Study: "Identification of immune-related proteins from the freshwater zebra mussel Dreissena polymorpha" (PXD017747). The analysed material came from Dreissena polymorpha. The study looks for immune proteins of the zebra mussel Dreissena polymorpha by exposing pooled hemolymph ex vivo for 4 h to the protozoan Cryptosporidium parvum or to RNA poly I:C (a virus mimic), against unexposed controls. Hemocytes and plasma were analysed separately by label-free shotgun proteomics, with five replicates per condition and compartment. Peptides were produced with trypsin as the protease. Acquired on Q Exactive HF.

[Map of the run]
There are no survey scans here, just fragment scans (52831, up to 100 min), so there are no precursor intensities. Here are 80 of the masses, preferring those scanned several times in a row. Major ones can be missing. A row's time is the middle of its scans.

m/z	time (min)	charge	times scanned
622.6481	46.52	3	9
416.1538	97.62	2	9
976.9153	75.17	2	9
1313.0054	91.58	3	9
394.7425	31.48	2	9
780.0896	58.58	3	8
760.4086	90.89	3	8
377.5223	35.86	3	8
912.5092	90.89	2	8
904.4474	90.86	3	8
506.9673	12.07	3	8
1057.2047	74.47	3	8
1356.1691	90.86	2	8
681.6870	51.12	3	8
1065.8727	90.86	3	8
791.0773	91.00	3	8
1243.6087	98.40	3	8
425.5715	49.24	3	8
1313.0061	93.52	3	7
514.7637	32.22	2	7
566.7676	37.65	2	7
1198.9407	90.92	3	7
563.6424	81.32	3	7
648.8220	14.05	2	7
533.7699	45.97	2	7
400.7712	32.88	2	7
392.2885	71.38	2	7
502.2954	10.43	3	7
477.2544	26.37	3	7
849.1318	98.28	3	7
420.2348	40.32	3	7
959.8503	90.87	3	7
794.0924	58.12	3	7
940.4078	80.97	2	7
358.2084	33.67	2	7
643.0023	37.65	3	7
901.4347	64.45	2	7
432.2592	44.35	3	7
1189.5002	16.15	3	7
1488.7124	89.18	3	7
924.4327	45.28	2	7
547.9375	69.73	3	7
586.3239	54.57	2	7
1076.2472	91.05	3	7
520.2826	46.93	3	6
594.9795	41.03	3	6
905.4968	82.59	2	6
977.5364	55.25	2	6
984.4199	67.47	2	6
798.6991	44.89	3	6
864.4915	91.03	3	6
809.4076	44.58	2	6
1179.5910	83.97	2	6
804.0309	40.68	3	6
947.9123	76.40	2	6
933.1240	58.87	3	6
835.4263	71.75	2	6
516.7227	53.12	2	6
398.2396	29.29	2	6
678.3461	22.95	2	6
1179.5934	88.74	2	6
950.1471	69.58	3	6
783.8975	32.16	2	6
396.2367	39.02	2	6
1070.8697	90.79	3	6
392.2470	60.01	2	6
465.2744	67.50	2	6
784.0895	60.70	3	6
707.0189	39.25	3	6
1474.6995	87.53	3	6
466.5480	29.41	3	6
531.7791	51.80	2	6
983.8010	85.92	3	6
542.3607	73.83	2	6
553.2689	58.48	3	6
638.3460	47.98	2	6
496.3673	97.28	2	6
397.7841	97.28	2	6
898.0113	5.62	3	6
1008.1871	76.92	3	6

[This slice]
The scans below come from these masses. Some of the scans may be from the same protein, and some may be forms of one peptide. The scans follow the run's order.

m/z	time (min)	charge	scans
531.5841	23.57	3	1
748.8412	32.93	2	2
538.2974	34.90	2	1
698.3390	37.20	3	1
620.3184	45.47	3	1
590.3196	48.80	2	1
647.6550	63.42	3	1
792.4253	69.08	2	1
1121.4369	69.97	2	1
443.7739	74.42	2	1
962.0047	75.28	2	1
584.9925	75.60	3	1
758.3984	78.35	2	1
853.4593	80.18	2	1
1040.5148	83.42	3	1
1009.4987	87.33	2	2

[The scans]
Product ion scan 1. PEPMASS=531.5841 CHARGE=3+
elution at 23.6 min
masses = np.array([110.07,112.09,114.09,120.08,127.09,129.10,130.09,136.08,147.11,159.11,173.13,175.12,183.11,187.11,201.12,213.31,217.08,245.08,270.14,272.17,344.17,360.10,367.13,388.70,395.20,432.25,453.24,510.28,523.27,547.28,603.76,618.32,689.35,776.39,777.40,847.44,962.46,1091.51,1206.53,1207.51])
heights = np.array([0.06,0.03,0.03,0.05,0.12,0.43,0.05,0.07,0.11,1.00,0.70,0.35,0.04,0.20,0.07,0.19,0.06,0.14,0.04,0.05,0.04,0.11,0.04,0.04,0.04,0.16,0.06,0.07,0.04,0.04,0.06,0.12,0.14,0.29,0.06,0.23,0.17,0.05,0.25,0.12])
Interpretation: SVTVDEDASAADKER - 99%
Protein: FGFR1 oncogene partner 2 homolog (DPMN_001201, A0A9D4MI28)
Identified fragments: 159.11 = a2; 173.13 = VT-CO internal; 175.12 = y1; 776.39 = y7; 1206.53 = y11; 847.44 = y8; 187.11 = b2; 962.46 = y9; 432.25 = y3; 245.08 = DE internal; 689.35 = y6; 618.32 = y5; 360.10 = DED internal; 201.12 = VT internal; 217.08 = DE-CO internal; 603.76 = y11^2+; 1091.51 = y10; 270.14 = b3-H2O; 388.70 = y7^2+; 183.11 = VT-H2O internal; 547.28 = y4; 112.09 = immonium R-NH3

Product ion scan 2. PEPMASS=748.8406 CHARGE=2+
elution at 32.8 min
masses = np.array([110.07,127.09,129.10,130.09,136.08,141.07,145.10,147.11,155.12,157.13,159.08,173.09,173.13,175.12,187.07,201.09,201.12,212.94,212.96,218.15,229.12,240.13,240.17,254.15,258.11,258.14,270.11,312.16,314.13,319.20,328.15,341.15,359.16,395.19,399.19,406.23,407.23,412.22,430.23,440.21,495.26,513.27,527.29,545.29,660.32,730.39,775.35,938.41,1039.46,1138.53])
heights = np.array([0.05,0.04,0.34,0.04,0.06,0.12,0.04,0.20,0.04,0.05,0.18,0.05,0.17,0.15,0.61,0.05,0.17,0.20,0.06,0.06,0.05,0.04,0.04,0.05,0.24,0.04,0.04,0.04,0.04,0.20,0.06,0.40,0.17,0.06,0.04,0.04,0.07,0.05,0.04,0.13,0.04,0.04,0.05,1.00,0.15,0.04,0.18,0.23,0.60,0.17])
Interpretation: GEATVTYDDPETAK - 99%
Protein: RNA-binding protein cabeza-like (DPMN_001584, A0A9D4RT09)
Identified fragments: 545.29 = y5; 187.07 = b2; 1039.46 = y9; 341.15 = b4-H2O; 129.10 = y1-H2O; 258.11 = b3; 938.41 = y8; 147.11 = y1; 319.20 = y3; 159.08 = a2; 775.35 = y7; 359.16 = b4; 1138.53 = y10; 201.12 = y2-NH3; 660.32 = y6; 440.21 = b5-H2O; 136.08 = immonium Y; 218.15 = y2; 328.15 = PET internal; 173.09 = AT internal; 527.29 = y5-H2O; 201.09 = EA internal; 145.10 = AT-CO internal; 130.09 = y1-NH3; 399.19 = PETA internal; 430.23 = y4-H2O

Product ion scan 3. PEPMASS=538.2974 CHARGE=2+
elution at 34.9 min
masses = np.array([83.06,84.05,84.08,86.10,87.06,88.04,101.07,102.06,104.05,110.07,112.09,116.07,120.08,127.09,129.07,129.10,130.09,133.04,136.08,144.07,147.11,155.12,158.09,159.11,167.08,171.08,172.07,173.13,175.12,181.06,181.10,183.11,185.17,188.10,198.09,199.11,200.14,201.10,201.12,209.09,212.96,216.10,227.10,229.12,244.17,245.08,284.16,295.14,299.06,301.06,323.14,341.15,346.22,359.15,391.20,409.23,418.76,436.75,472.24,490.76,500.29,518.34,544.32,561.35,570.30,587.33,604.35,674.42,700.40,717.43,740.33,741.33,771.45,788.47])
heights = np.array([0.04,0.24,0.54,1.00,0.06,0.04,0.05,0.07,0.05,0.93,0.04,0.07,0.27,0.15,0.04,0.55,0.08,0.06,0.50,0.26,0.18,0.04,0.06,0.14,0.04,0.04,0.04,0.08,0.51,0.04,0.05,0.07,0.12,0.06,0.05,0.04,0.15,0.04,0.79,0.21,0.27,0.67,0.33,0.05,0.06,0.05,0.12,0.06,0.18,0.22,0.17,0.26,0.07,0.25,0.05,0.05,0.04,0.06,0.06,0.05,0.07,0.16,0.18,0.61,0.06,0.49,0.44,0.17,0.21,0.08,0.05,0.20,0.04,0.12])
Interpretation: no confident match

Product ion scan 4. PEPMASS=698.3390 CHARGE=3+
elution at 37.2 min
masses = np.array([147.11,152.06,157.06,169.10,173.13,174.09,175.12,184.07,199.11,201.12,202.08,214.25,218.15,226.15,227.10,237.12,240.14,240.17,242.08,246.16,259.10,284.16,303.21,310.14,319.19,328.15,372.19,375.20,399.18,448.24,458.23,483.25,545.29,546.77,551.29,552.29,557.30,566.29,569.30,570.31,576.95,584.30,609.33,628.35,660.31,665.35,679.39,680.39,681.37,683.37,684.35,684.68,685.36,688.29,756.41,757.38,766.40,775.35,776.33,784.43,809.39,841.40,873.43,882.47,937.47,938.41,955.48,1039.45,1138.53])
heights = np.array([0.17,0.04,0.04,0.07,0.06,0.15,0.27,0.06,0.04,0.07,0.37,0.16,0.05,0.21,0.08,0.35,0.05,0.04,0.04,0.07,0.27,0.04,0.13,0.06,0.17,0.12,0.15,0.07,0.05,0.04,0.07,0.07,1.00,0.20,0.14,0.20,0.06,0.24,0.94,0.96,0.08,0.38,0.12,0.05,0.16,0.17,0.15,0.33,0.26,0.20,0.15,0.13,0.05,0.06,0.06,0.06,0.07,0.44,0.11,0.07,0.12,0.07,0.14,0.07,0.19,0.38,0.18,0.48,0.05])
Relative to scan 2, the neutral mass is about 596.33 Da heavier. The peaks in common include scan 2's y2, y3, y5, y6, y7, y8, y9 and y10. Moved by the same mass: scan 2's b4 to 955.48 (b10 here).
Interpretation: NSGLPKGEATVTYDDPETAK - 99%
Protein: RNA-binding protein cabeza-like (DPMN_001584, A0A9D4RT09)
Identified fragments: 545.29 = y5; 569.30 = b12-H2O^2+; 1039.45 = y9; 775.35 = y7; 938.41 = y8; 584.30 = PKGEAT internal; 202.08 = b2; 259.10 = b3; 226.15 = PK internal; 937.47 = b10-H2O; 955.48 = b10; 319.19 = y3; 147.11 = y1; 660.31 = y6; 372.19 = b4; 174.09 = a2; 328.15 = PET internal; 227.10 = PE internal; 483.25 = PKGEA internal; 201.12 = y2-NH3; 184.07 = b2-H2O; 310.14 = PET-H2O internal; 1138.53 = y10; 399.18 = PETA internal; 218.15 = y2; 242.08 = b3-NH3; 448.24 = y4; 199.11 = PE-CO internal

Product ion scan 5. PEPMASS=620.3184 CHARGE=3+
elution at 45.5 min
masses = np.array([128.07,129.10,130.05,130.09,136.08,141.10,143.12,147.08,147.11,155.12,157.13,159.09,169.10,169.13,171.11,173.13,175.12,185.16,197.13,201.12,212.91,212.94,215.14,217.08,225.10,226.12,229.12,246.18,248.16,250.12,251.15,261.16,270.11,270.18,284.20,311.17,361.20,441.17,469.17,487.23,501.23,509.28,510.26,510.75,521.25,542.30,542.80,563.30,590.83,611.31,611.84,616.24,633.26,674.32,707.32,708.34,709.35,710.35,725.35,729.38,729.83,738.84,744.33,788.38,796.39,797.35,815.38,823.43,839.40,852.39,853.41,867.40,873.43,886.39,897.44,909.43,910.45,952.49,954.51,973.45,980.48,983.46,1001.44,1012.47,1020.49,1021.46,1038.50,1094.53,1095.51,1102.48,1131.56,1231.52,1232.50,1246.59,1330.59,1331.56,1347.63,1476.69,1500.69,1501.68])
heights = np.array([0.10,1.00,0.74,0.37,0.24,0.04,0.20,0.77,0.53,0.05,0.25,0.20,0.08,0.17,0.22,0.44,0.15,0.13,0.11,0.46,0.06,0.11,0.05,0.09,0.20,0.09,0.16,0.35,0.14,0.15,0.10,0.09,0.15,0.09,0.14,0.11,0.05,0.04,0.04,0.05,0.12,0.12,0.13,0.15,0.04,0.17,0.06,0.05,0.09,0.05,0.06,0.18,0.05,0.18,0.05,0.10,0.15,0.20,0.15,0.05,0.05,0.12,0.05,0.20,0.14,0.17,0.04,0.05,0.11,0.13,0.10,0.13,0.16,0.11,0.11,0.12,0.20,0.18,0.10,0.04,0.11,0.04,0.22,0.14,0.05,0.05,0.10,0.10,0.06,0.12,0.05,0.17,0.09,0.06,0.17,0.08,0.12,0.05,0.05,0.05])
Interpretation: IGLVETDSTDRPVDDVK - 99%
Protein: Peptidyl-prolyl cis-trans isomerase (DPMN_160140, A0A9D4EM79)
Identified fragments: 129.10 = y1-H2O; 147.11 = y1; 130.09 = y1-NH3; 246.18 = y2; 171.11 = b2; 143.12 = a2; 788.38 = y14^2+; 674.32 = y12^2+; 873.43 = y16^2+; 284.20 = b3; 738.84 = y13^2+; 1347.63 = y12; 270.18 = GLV internal; 1246.59 = y11; 729.83 = y13-H2O^2+; 1131.56 = y10; 361.20 = y3; 1476.69 = y13
Probable second peptide in the scan: DLDTANTFTSR (2+, m/z 620.79): 175.12 = y1; 229.12 = b2; 611.31 = y5; 725.35 = y6; 796.39 = y7; 897.44 = y8; 1012.47 = y9

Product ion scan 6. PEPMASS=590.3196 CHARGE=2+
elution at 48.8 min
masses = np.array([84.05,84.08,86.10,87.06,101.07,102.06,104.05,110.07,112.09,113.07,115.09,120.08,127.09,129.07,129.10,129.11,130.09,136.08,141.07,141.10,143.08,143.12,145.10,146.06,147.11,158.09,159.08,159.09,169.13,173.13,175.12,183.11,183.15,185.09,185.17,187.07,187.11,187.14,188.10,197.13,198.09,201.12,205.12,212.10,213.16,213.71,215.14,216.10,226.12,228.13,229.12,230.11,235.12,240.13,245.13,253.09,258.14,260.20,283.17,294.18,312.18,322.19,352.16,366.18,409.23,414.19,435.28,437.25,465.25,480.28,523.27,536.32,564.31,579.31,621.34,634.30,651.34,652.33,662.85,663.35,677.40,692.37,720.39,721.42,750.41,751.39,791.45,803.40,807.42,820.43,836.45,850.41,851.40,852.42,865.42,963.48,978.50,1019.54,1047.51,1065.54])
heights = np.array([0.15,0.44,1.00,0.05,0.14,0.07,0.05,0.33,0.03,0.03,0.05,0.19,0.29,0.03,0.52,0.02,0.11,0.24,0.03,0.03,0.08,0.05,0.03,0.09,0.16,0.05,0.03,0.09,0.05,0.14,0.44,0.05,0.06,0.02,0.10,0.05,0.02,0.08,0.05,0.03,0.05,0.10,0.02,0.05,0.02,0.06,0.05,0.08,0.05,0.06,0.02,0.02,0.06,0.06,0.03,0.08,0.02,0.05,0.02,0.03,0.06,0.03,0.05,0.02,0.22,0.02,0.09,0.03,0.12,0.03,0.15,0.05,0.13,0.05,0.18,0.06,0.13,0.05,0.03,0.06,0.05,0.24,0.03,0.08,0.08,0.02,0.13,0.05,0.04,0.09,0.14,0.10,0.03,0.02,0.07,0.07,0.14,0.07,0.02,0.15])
Interpretation: ISGTQAGELFR as its M+1 isotope - 90%
Protein: RalBP1-associated Eps domain-containing protein 1 (DPMN_049939, A0A9D4CF77)
Identified fragments: 86.10 = immonium L/I; 175.12 = y1; 692.37 = y6; 120.08 = immonium F; 621.34 = y5; 1065.54 = y10; 84.05 = immonium E-H2O; 101.07 = immonium Q; 173.13 = a2; 978.50 = y9; 564.31 = y4; 201.12 = b2; 435.28 = y3; 820.43 = y7; 102.06 = immonium E; 240.13 = b3-H2O; 803.40 = y7-NH3; 183.11 = b2-H2O; 158.09 = y1-NH3; 322.19 = y2; 112.09 = immonium R-NH3; 258.14 = b3; 1047.51 = y10-H2O; 129.11 = immonium R

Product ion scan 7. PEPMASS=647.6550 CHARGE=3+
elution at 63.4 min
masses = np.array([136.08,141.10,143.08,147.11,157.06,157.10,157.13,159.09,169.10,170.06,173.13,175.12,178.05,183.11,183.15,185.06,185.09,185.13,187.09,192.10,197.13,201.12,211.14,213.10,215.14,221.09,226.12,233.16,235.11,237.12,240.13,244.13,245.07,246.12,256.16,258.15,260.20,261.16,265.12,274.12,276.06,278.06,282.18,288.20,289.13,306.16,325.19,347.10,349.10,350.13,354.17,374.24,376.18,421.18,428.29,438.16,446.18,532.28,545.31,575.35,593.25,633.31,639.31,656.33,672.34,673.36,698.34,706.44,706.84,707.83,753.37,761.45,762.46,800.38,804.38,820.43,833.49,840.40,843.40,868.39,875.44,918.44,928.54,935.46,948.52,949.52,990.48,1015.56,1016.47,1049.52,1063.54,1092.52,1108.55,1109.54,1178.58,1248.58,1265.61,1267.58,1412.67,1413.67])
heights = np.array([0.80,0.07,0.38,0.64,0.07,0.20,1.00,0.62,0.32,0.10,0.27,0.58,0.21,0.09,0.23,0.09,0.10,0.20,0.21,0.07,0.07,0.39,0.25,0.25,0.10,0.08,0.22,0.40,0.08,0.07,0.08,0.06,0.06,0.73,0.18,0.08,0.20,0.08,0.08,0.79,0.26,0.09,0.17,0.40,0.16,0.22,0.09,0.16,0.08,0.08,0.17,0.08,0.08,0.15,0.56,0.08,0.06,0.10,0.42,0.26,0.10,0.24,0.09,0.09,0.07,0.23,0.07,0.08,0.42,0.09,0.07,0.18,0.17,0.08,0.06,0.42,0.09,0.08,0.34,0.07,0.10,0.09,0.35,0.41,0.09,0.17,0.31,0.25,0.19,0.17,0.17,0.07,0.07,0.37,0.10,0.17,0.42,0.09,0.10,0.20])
Interpretation: AAISWFSDKDFQGNNIK - 99%
Protein: RNA-binding protein cabeza-like (DPMN_001584, A0A9D4RT09)
Identified fragments: 147.11 = y1; 159.09 = immonium W; 545.31 = y5; 820.43 = y7; 1265.61 = y11; 706.84 = y12^2+; 935.46 = y8; 143.08 = b2; 843.40 = y14^2+; 633.31 = y11^2+; 673.36 = y6; 260.20 = y2; 256.16 = b3; 1248.58 = y11-NH3; 1063.54 = y9; 1412.67 = y12; 532.28 = y9^2+; 1178.58 = y10; 325.19 = b4-H2O; 656.33 = y6-NH3; 918.44 = y8-NH3; 350.13 = FSD internal; 374.24 = y3; 698.34 = y12-NH3^2+; 446.18 = SDKD internal

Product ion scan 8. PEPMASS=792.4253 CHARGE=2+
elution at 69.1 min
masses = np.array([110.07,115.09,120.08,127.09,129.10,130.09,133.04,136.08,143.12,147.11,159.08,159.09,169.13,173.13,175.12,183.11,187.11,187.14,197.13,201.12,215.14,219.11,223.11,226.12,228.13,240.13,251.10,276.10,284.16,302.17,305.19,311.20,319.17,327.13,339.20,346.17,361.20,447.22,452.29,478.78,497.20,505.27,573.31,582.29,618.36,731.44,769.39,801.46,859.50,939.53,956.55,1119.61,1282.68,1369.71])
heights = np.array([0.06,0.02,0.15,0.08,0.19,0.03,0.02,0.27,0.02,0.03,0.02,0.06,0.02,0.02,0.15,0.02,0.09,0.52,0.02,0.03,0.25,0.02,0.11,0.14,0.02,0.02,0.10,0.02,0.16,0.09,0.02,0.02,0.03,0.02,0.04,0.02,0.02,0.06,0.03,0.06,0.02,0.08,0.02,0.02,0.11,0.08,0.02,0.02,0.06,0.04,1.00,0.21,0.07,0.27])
Interpretation: TISYYPQIISVSGR - 99%
Protein: Isochorismatase-like domain-containing protein (DPMN_000926, A0A9D4MGT2)
Identified fragments: 956.55 = y9; 187.14 = a2; 136.08 = immonium Y; 1369.71 = y12; 215.14 = b2; 1119.61 = y10; 284.16 = b3-H2O; 175.12 = y1; 226.12 = PQ internal; 223.11 = SY-CO internal; 618.36 = y6; 251.10 = SY internal; 302.17 = b3; 187.11 = SV internal; 731.44 = y7; 505.27 = y5; 1282.68 = y11; 447.22 = b4-H2O; 859.50 = y8; 478.78 = y9^2+; 339.20 = PQI internal; 939.53 = y9-NH3; 319.17 = y3; 201.12 = IS internal; 452.29 = PQII internal; 197.13 = b2-H2O; 173.13 = IS-CO internal; 183.11 = IS-H2O internal

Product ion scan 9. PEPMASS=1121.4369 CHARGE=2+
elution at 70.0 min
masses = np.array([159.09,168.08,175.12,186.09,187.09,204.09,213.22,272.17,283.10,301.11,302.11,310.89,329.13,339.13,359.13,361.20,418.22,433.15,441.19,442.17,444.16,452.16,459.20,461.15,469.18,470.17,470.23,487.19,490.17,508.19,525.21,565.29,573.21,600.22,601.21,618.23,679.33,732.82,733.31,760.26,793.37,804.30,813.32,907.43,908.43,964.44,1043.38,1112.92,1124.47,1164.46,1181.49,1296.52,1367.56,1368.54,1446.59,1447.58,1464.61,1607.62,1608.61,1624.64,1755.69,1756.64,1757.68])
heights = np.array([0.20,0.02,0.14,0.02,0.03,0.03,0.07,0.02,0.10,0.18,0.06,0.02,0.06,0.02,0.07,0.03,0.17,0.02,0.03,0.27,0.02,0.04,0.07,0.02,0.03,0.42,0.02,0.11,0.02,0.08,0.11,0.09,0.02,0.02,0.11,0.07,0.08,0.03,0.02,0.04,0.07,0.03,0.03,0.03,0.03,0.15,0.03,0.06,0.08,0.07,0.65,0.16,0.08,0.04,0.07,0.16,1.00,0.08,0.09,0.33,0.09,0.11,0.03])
Interpretation: QGDWMC[Carbamidomethyl]PADGC[Carbamidomethyl]GNNNFGWR - 99%
Protein: RNA-binding protein cabeza-like (DPMN_001584, A0A9D4RT09)
Identified fragments: 1464.61 = y13; 1181.49 = y10; 470.17 = b4-NH3; 1624.64 = y14; 159.09 = immonium W; 301.11 = b3; 418.22 = y3; 1296.52 = y11; 1447.58 = y13-NH3; 964.44 = y8; 175.12 = y1; 601.21 = b5-NH3; 487.19 = b4; 283.10 = b3-H2O; 565.29 = y4; 1755.69 = y15; 1608.61 = y14-NH3 13C; 1367.56 = y12; 1607.62 = y14-NH3; 679.33 = y5; 1124.47 = y9; 793.37 = y6; 618.23 = b5; 359.13 = GDW internal; 459.20 = a4; 1164.46 = y10-NH3; 1446.59 = y13-H2O; 302.11 = DW internal; 1112.92 = precursor-NH3^2+; 329.13 = C[Carbamidomethyl]PA internal; 760.26 = b6-H2O; 469.18 = b4-H2O; 1043.38 = b9-H2O; 908.43 = y7 13C; 907.43 = y7; 361.20 = y2; 732.82 = y13^2+; 804.30 = y14-NH3^2+; 600.22 = b5-H2O; 444.16 = C[Carbamidomethyl]PAD internal; 186.09 = b2; 168.08 = b2-H2O

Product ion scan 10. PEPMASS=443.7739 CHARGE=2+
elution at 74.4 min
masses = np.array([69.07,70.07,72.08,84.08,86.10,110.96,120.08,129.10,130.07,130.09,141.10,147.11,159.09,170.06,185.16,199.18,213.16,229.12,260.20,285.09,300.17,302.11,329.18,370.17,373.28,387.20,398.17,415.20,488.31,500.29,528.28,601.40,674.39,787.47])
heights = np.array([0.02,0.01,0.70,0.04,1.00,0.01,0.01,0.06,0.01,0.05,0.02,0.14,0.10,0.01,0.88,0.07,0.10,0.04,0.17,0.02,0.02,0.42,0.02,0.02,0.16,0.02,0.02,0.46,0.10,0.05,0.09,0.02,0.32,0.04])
Interpretation: VIWDLIK - 99%
Protein: Isocitrate dehydrogenase [NADP] (DPMN_100112, A0A9D4R7W7)
Identified fragments: 86.10 = immonium L/I; 185.16 = a2; 72.08 = immonium V; 415.20 = IWD internal; 302.11 = WD internal; 674.39 = y5; 260.20 = y2; 373.28 = y3; 147.11 = y1; 213.16 = b2; 159.09 = immonium W; 488.31 = y4; 528.28 = IWDL internal; 129.10 = y1-H2O; 130.09 = y1-NH3; 787.47 = y6; 84.08 = immonium K-NH3; 229.12 = DL internal; 300.17 = IW internal; 329.18 = y5-NH3^2+

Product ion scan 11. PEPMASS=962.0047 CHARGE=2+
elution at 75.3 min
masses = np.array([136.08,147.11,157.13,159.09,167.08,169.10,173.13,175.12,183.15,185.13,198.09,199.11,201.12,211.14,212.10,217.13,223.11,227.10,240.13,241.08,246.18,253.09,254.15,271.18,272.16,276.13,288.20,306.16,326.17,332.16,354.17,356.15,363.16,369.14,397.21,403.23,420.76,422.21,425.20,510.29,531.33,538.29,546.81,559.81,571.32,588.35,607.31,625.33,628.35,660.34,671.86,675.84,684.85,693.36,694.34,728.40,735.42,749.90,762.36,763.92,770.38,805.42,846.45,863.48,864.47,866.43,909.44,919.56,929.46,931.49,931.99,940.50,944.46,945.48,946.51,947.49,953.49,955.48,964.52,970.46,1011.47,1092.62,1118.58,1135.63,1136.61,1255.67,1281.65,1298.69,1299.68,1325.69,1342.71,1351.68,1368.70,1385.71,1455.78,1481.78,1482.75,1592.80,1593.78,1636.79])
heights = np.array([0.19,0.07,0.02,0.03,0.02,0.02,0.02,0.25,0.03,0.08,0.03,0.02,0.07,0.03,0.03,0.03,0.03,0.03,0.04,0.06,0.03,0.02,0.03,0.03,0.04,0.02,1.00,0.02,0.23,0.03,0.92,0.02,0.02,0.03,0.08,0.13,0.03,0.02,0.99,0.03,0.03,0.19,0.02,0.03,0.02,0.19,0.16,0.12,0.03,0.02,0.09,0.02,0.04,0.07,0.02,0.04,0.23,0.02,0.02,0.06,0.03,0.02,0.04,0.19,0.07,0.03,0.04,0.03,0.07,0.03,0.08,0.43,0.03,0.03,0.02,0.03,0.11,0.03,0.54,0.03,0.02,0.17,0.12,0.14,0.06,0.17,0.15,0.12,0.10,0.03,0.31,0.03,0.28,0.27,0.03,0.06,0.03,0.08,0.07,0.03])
Interpretation: not identified

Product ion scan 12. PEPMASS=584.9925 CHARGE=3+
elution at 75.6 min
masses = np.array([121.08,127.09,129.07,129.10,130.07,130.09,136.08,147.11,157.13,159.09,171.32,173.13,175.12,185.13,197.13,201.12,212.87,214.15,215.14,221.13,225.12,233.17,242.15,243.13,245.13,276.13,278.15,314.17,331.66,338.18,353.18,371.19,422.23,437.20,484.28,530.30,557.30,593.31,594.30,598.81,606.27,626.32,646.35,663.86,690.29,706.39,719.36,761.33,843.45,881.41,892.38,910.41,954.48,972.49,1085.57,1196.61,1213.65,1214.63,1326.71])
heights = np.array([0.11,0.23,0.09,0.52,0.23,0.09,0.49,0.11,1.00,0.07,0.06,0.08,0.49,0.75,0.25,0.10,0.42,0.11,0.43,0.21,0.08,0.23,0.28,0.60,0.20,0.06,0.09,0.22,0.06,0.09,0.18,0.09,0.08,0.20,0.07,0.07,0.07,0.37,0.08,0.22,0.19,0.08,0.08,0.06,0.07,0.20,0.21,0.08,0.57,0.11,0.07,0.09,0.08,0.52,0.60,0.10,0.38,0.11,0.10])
Interpretation: IALEIQLEHLRPFSS - 98%
Protein: RalBP1-associated Eps domain-containing protein 1 (DPMN_049939, A0A9D4CF77)
Identified fragments: 157.13 = a2; 185.13 = b2; 243.13 = LE internal; 1085.57 = y9; 843.45 = y7; 972.49 = y8; 215.14 = LE-CO internal; 1213.65 = y10; 593.31 = y5; 242.15 = IQ internal; 314.17 = ALE internal; 598.81 = y10-NH3^2+; 706.39 = y6; 245.13 = PF internal; 437.20 = y4; 353.18 = EIQ-H2O internal; 214.15 = IQ-CO internal; 1196.61 = y10-NH3; 1326.71 = y11; 371.19 = EIQ internal; 422.23 = y7^2+; 954.48 = y8-H2O; 225.12 = LE-H2O internal; 484.28 = LEIQ internal; 663.86 = y11^2+

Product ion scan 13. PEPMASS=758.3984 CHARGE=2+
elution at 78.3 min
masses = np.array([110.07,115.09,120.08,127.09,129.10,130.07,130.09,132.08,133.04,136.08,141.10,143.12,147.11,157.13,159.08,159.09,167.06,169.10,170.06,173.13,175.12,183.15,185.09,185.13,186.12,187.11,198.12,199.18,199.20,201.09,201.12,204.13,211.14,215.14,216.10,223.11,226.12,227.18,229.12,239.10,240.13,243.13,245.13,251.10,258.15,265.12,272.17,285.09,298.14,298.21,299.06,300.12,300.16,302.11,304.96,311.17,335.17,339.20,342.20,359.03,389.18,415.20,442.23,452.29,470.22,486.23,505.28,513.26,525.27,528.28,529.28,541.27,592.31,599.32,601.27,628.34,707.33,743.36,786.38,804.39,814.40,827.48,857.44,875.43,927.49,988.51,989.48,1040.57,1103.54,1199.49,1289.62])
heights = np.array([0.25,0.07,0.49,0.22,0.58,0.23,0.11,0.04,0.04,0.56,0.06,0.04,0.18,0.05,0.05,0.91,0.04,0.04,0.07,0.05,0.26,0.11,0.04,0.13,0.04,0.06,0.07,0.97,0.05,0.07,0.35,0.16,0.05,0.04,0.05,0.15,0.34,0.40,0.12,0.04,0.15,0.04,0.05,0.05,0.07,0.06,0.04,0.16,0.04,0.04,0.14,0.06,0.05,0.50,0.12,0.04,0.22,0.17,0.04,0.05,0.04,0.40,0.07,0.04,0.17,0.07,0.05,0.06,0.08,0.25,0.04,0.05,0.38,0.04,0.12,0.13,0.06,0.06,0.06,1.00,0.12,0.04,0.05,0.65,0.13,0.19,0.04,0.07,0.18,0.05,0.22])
Interpretation: IIWDIAPDSGLMGK - 99%
Protein: Isochorismatase-like domain-containing protein (DPMN_000926, A0A9D4MGT2)
Identified fragments: 804.39 = y8; 199.18 = a2; 159.09 = immonium W; 875.43 = y9; 129.10 = y1-H2O; 302.11 = WD internal; 415.20 = IWD internal; 227.18 = b2; 592.31 = y6; 201.12 = DI-CO internal; 528.28 = b4; 335.17 = y3; 1289.62 = y12; 988.51 = y10; 1103.54 = y11; 147.11 = y1; 470.22 = PDSGL internal; 204.13 = y2; 240.13 = SGL-H2O internal; 185.13 = IA internal; 601.27 = PDSGLM internal; 229.12 = DI internal; 130.09 = y1-NH3; 258.15 = SGL internal; 486.23 = WDIA internal; 300.12 = PDS internal; 707.33 = y7; 141.10 = AP-CO internal; 187.11 = y2-NH3; 786.38 = y8-H2O; 157.13 = IA-CO internal; 505.28 = y5; 245.13 = LM internal; 186.12 = y2-H2O; 169.10 = AP internal

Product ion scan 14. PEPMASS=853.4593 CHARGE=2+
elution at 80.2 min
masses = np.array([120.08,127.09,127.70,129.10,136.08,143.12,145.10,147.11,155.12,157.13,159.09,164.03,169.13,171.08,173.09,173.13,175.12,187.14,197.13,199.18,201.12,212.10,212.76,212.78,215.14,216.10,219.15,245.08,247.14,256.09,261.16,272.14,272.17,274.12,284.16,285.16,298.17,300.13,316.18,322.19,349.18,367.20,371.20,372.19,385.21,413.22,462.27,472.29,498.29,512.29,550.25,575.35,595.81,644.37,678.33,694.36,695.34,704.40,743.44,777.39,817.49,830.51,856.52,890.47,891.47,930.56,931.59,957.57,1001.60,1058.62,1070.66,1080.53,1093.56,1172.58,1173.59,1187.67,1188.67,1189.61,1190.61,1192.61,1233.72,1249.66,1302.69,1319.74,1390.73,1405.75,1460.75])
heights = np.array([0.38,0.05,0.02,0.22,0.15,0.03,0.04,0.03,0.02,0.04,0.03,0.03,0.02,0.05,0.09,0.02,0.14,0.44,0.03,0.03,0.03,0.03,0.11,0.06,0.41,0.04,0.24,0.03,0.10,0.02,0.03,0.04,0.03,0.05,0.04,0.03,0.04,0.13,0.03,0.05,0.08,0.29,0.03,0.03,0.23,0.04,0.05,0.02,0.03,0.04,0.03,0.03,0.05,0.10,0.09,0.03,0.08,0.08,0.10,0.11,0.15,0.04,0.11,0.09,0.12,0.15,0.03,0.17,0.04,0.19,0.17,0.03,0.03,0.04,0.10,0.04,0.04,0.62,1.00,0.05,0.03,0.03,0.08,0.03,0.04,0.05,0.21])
Interpretation: TAENGYLTLVTASLPR - 90%
Protein: Uncharacterized protein (DPMN_084430, A0A9D3YAR3)
Identified fragments: 957.57 = y9; 1070.66 = y10; 136.08 = immonium Y; 175.12 = y1; 856.52 = y8; 644.37 = y6; 743.44 = y7; 173.09 = b2; 145.10 = a2; 1233.72 = y11; 272.17 = y2; 472.29 = y4

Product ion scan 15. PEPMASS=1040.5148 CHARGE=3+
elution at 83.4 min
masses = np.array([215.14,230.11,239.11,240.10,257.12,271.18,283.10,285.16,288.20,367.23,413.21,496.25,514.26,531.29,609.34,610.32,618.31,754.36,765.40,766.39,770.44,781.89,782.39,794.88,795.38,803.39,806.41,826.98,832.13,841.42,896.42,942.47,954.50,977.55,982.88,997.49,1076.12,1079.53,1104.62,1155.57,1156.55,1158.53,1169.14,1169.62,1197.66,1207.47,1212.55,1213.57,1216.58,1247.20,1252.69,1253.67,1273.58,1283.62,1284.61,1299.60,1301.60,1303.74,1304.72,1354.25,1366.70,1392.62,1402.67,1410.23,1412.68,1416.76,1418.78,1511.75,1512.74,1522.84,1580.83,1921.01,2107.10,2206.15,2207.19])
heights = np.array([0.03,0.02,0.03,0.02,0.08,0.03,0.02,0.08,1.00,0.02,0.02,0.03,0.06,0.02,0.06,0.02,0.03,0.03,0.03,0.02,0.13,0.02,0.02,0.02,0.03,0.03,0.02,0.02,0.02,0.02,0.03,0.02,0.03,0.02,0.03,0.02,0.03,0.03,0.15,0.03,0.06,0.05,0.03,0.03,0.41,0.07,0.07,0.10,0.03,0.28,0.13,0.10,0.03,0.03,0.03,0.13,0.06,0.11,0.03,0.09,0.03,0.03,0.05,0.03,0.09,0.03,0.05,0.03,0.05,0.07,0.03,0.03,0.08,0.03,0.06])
Interpretation: unassigned

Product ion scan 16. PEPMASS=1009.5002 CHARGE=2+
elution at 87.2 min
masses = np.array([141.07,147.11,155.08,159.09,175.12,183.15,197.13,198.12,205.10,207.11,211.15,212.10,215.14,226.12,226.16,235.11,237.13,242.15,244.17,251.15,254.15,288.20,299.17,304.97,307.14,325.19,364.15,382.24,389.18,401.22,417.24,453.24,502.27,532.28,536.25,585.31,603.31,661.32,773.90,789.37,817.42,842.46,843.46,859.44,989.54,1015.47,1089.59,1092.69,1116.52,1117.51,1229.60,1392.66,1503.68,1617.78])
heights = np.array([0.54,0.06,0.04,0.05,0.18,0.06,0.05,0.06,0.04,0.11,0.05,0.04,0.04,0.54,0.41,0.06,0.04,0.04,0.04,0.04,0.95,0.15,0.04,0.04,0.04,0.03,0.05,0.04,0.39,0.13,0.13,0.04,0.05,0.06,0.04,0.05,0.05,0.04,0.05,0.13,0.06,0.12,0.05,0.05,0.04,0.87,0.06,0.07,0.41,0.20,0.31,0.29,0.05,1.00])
Interpretation: not identified

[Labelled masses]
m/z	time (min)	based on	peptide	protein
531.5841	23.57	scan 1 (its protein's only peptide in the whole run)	SVTVDEDASAADKER	FGFR1 oncogene partner 2 homolog (A0A9D4MI28) (rests on one peptide)
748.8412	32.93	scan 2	GEATVTYDDPETAK	RNA-binding protein cabeza-like (A0A9D4RT09)
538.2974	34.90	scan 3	unassigned	-
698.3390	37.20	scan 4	NSGLPKGEATVTYDDPETAK	RNA-binding protein cabeza-like (A0A9D4RT09)
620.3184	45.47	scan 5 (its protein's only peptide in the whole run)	IGLVETDSTDRPVDDVK	Peptidyl-prolyl cis-trans isomerase (A0A9D4EM79) (rests on one peptide)
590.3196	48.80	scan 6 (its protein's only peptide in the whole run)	ISGTQAGELFR as its M+1 isotope	RalBP1-associated Eps domain-containing protein 1 (A0A9D4CF77) (rests on one peptide)
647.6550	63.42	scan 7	AAISWFSDKDFQGNNIK	RNA-binding protein cabeza-like (A0A9D4RT09)
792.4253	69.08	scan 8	TISYYPQIISVSGR	Isochorismatase-like domain-containing protein (A0A9D4MGT2)
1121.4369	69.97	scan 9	QGDWMC[Carbamidomethyl]PADGC[Carbamidomethyl]GNNNFGWR	RNA-binding protein cabeza-like (A0A9D4RT09)
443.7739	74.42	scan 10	VIWDLIK	Isocitrate dehydrogenase [NADP] (A0A9D4R7W7)
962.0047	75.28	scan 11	unassigned	-
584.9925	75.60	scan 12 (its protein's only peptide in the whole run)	IALEIQLEHLRPFSS	RalBP1-associated Eps domain-containing protein 1 (A0A9D4CF77) (rests on one peptide)
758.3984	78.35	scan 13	IIWDIAPDSGLMGK	Isochorismatase-like domain-containing protein (A0A9D4MGT2)
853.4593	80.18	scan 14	TAENGYLTLVTASLPR	Uncharacterized protein (A0A9D3YAR3)
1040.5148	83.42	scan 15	unassigned	-
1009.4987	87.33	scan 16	unassigned	-

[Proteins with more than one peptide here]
- Scans 2, 4, 7 and 9: 4 peptides of RNA-binding protein cabeza-like (DPMN_001584, A0A9D4RT09). These scans cover residues 303-339 and 382-400 of its 493 residues.
- Scans 6 and 12: 2 peptides of RalBP1-associated Eps domain-containing protein 1 (DPMN_049939, A0A9D4CF77). These scans cover residues 25-35 and 729-743 of its 743 residues.
- Scans 8 and 13: 2 peptides of Isochorismatase-like domain-containing protein (DPMN_000926, A0A9D4MGT2). These scans cover residues 28-41 and 182-195 of its 203 residues.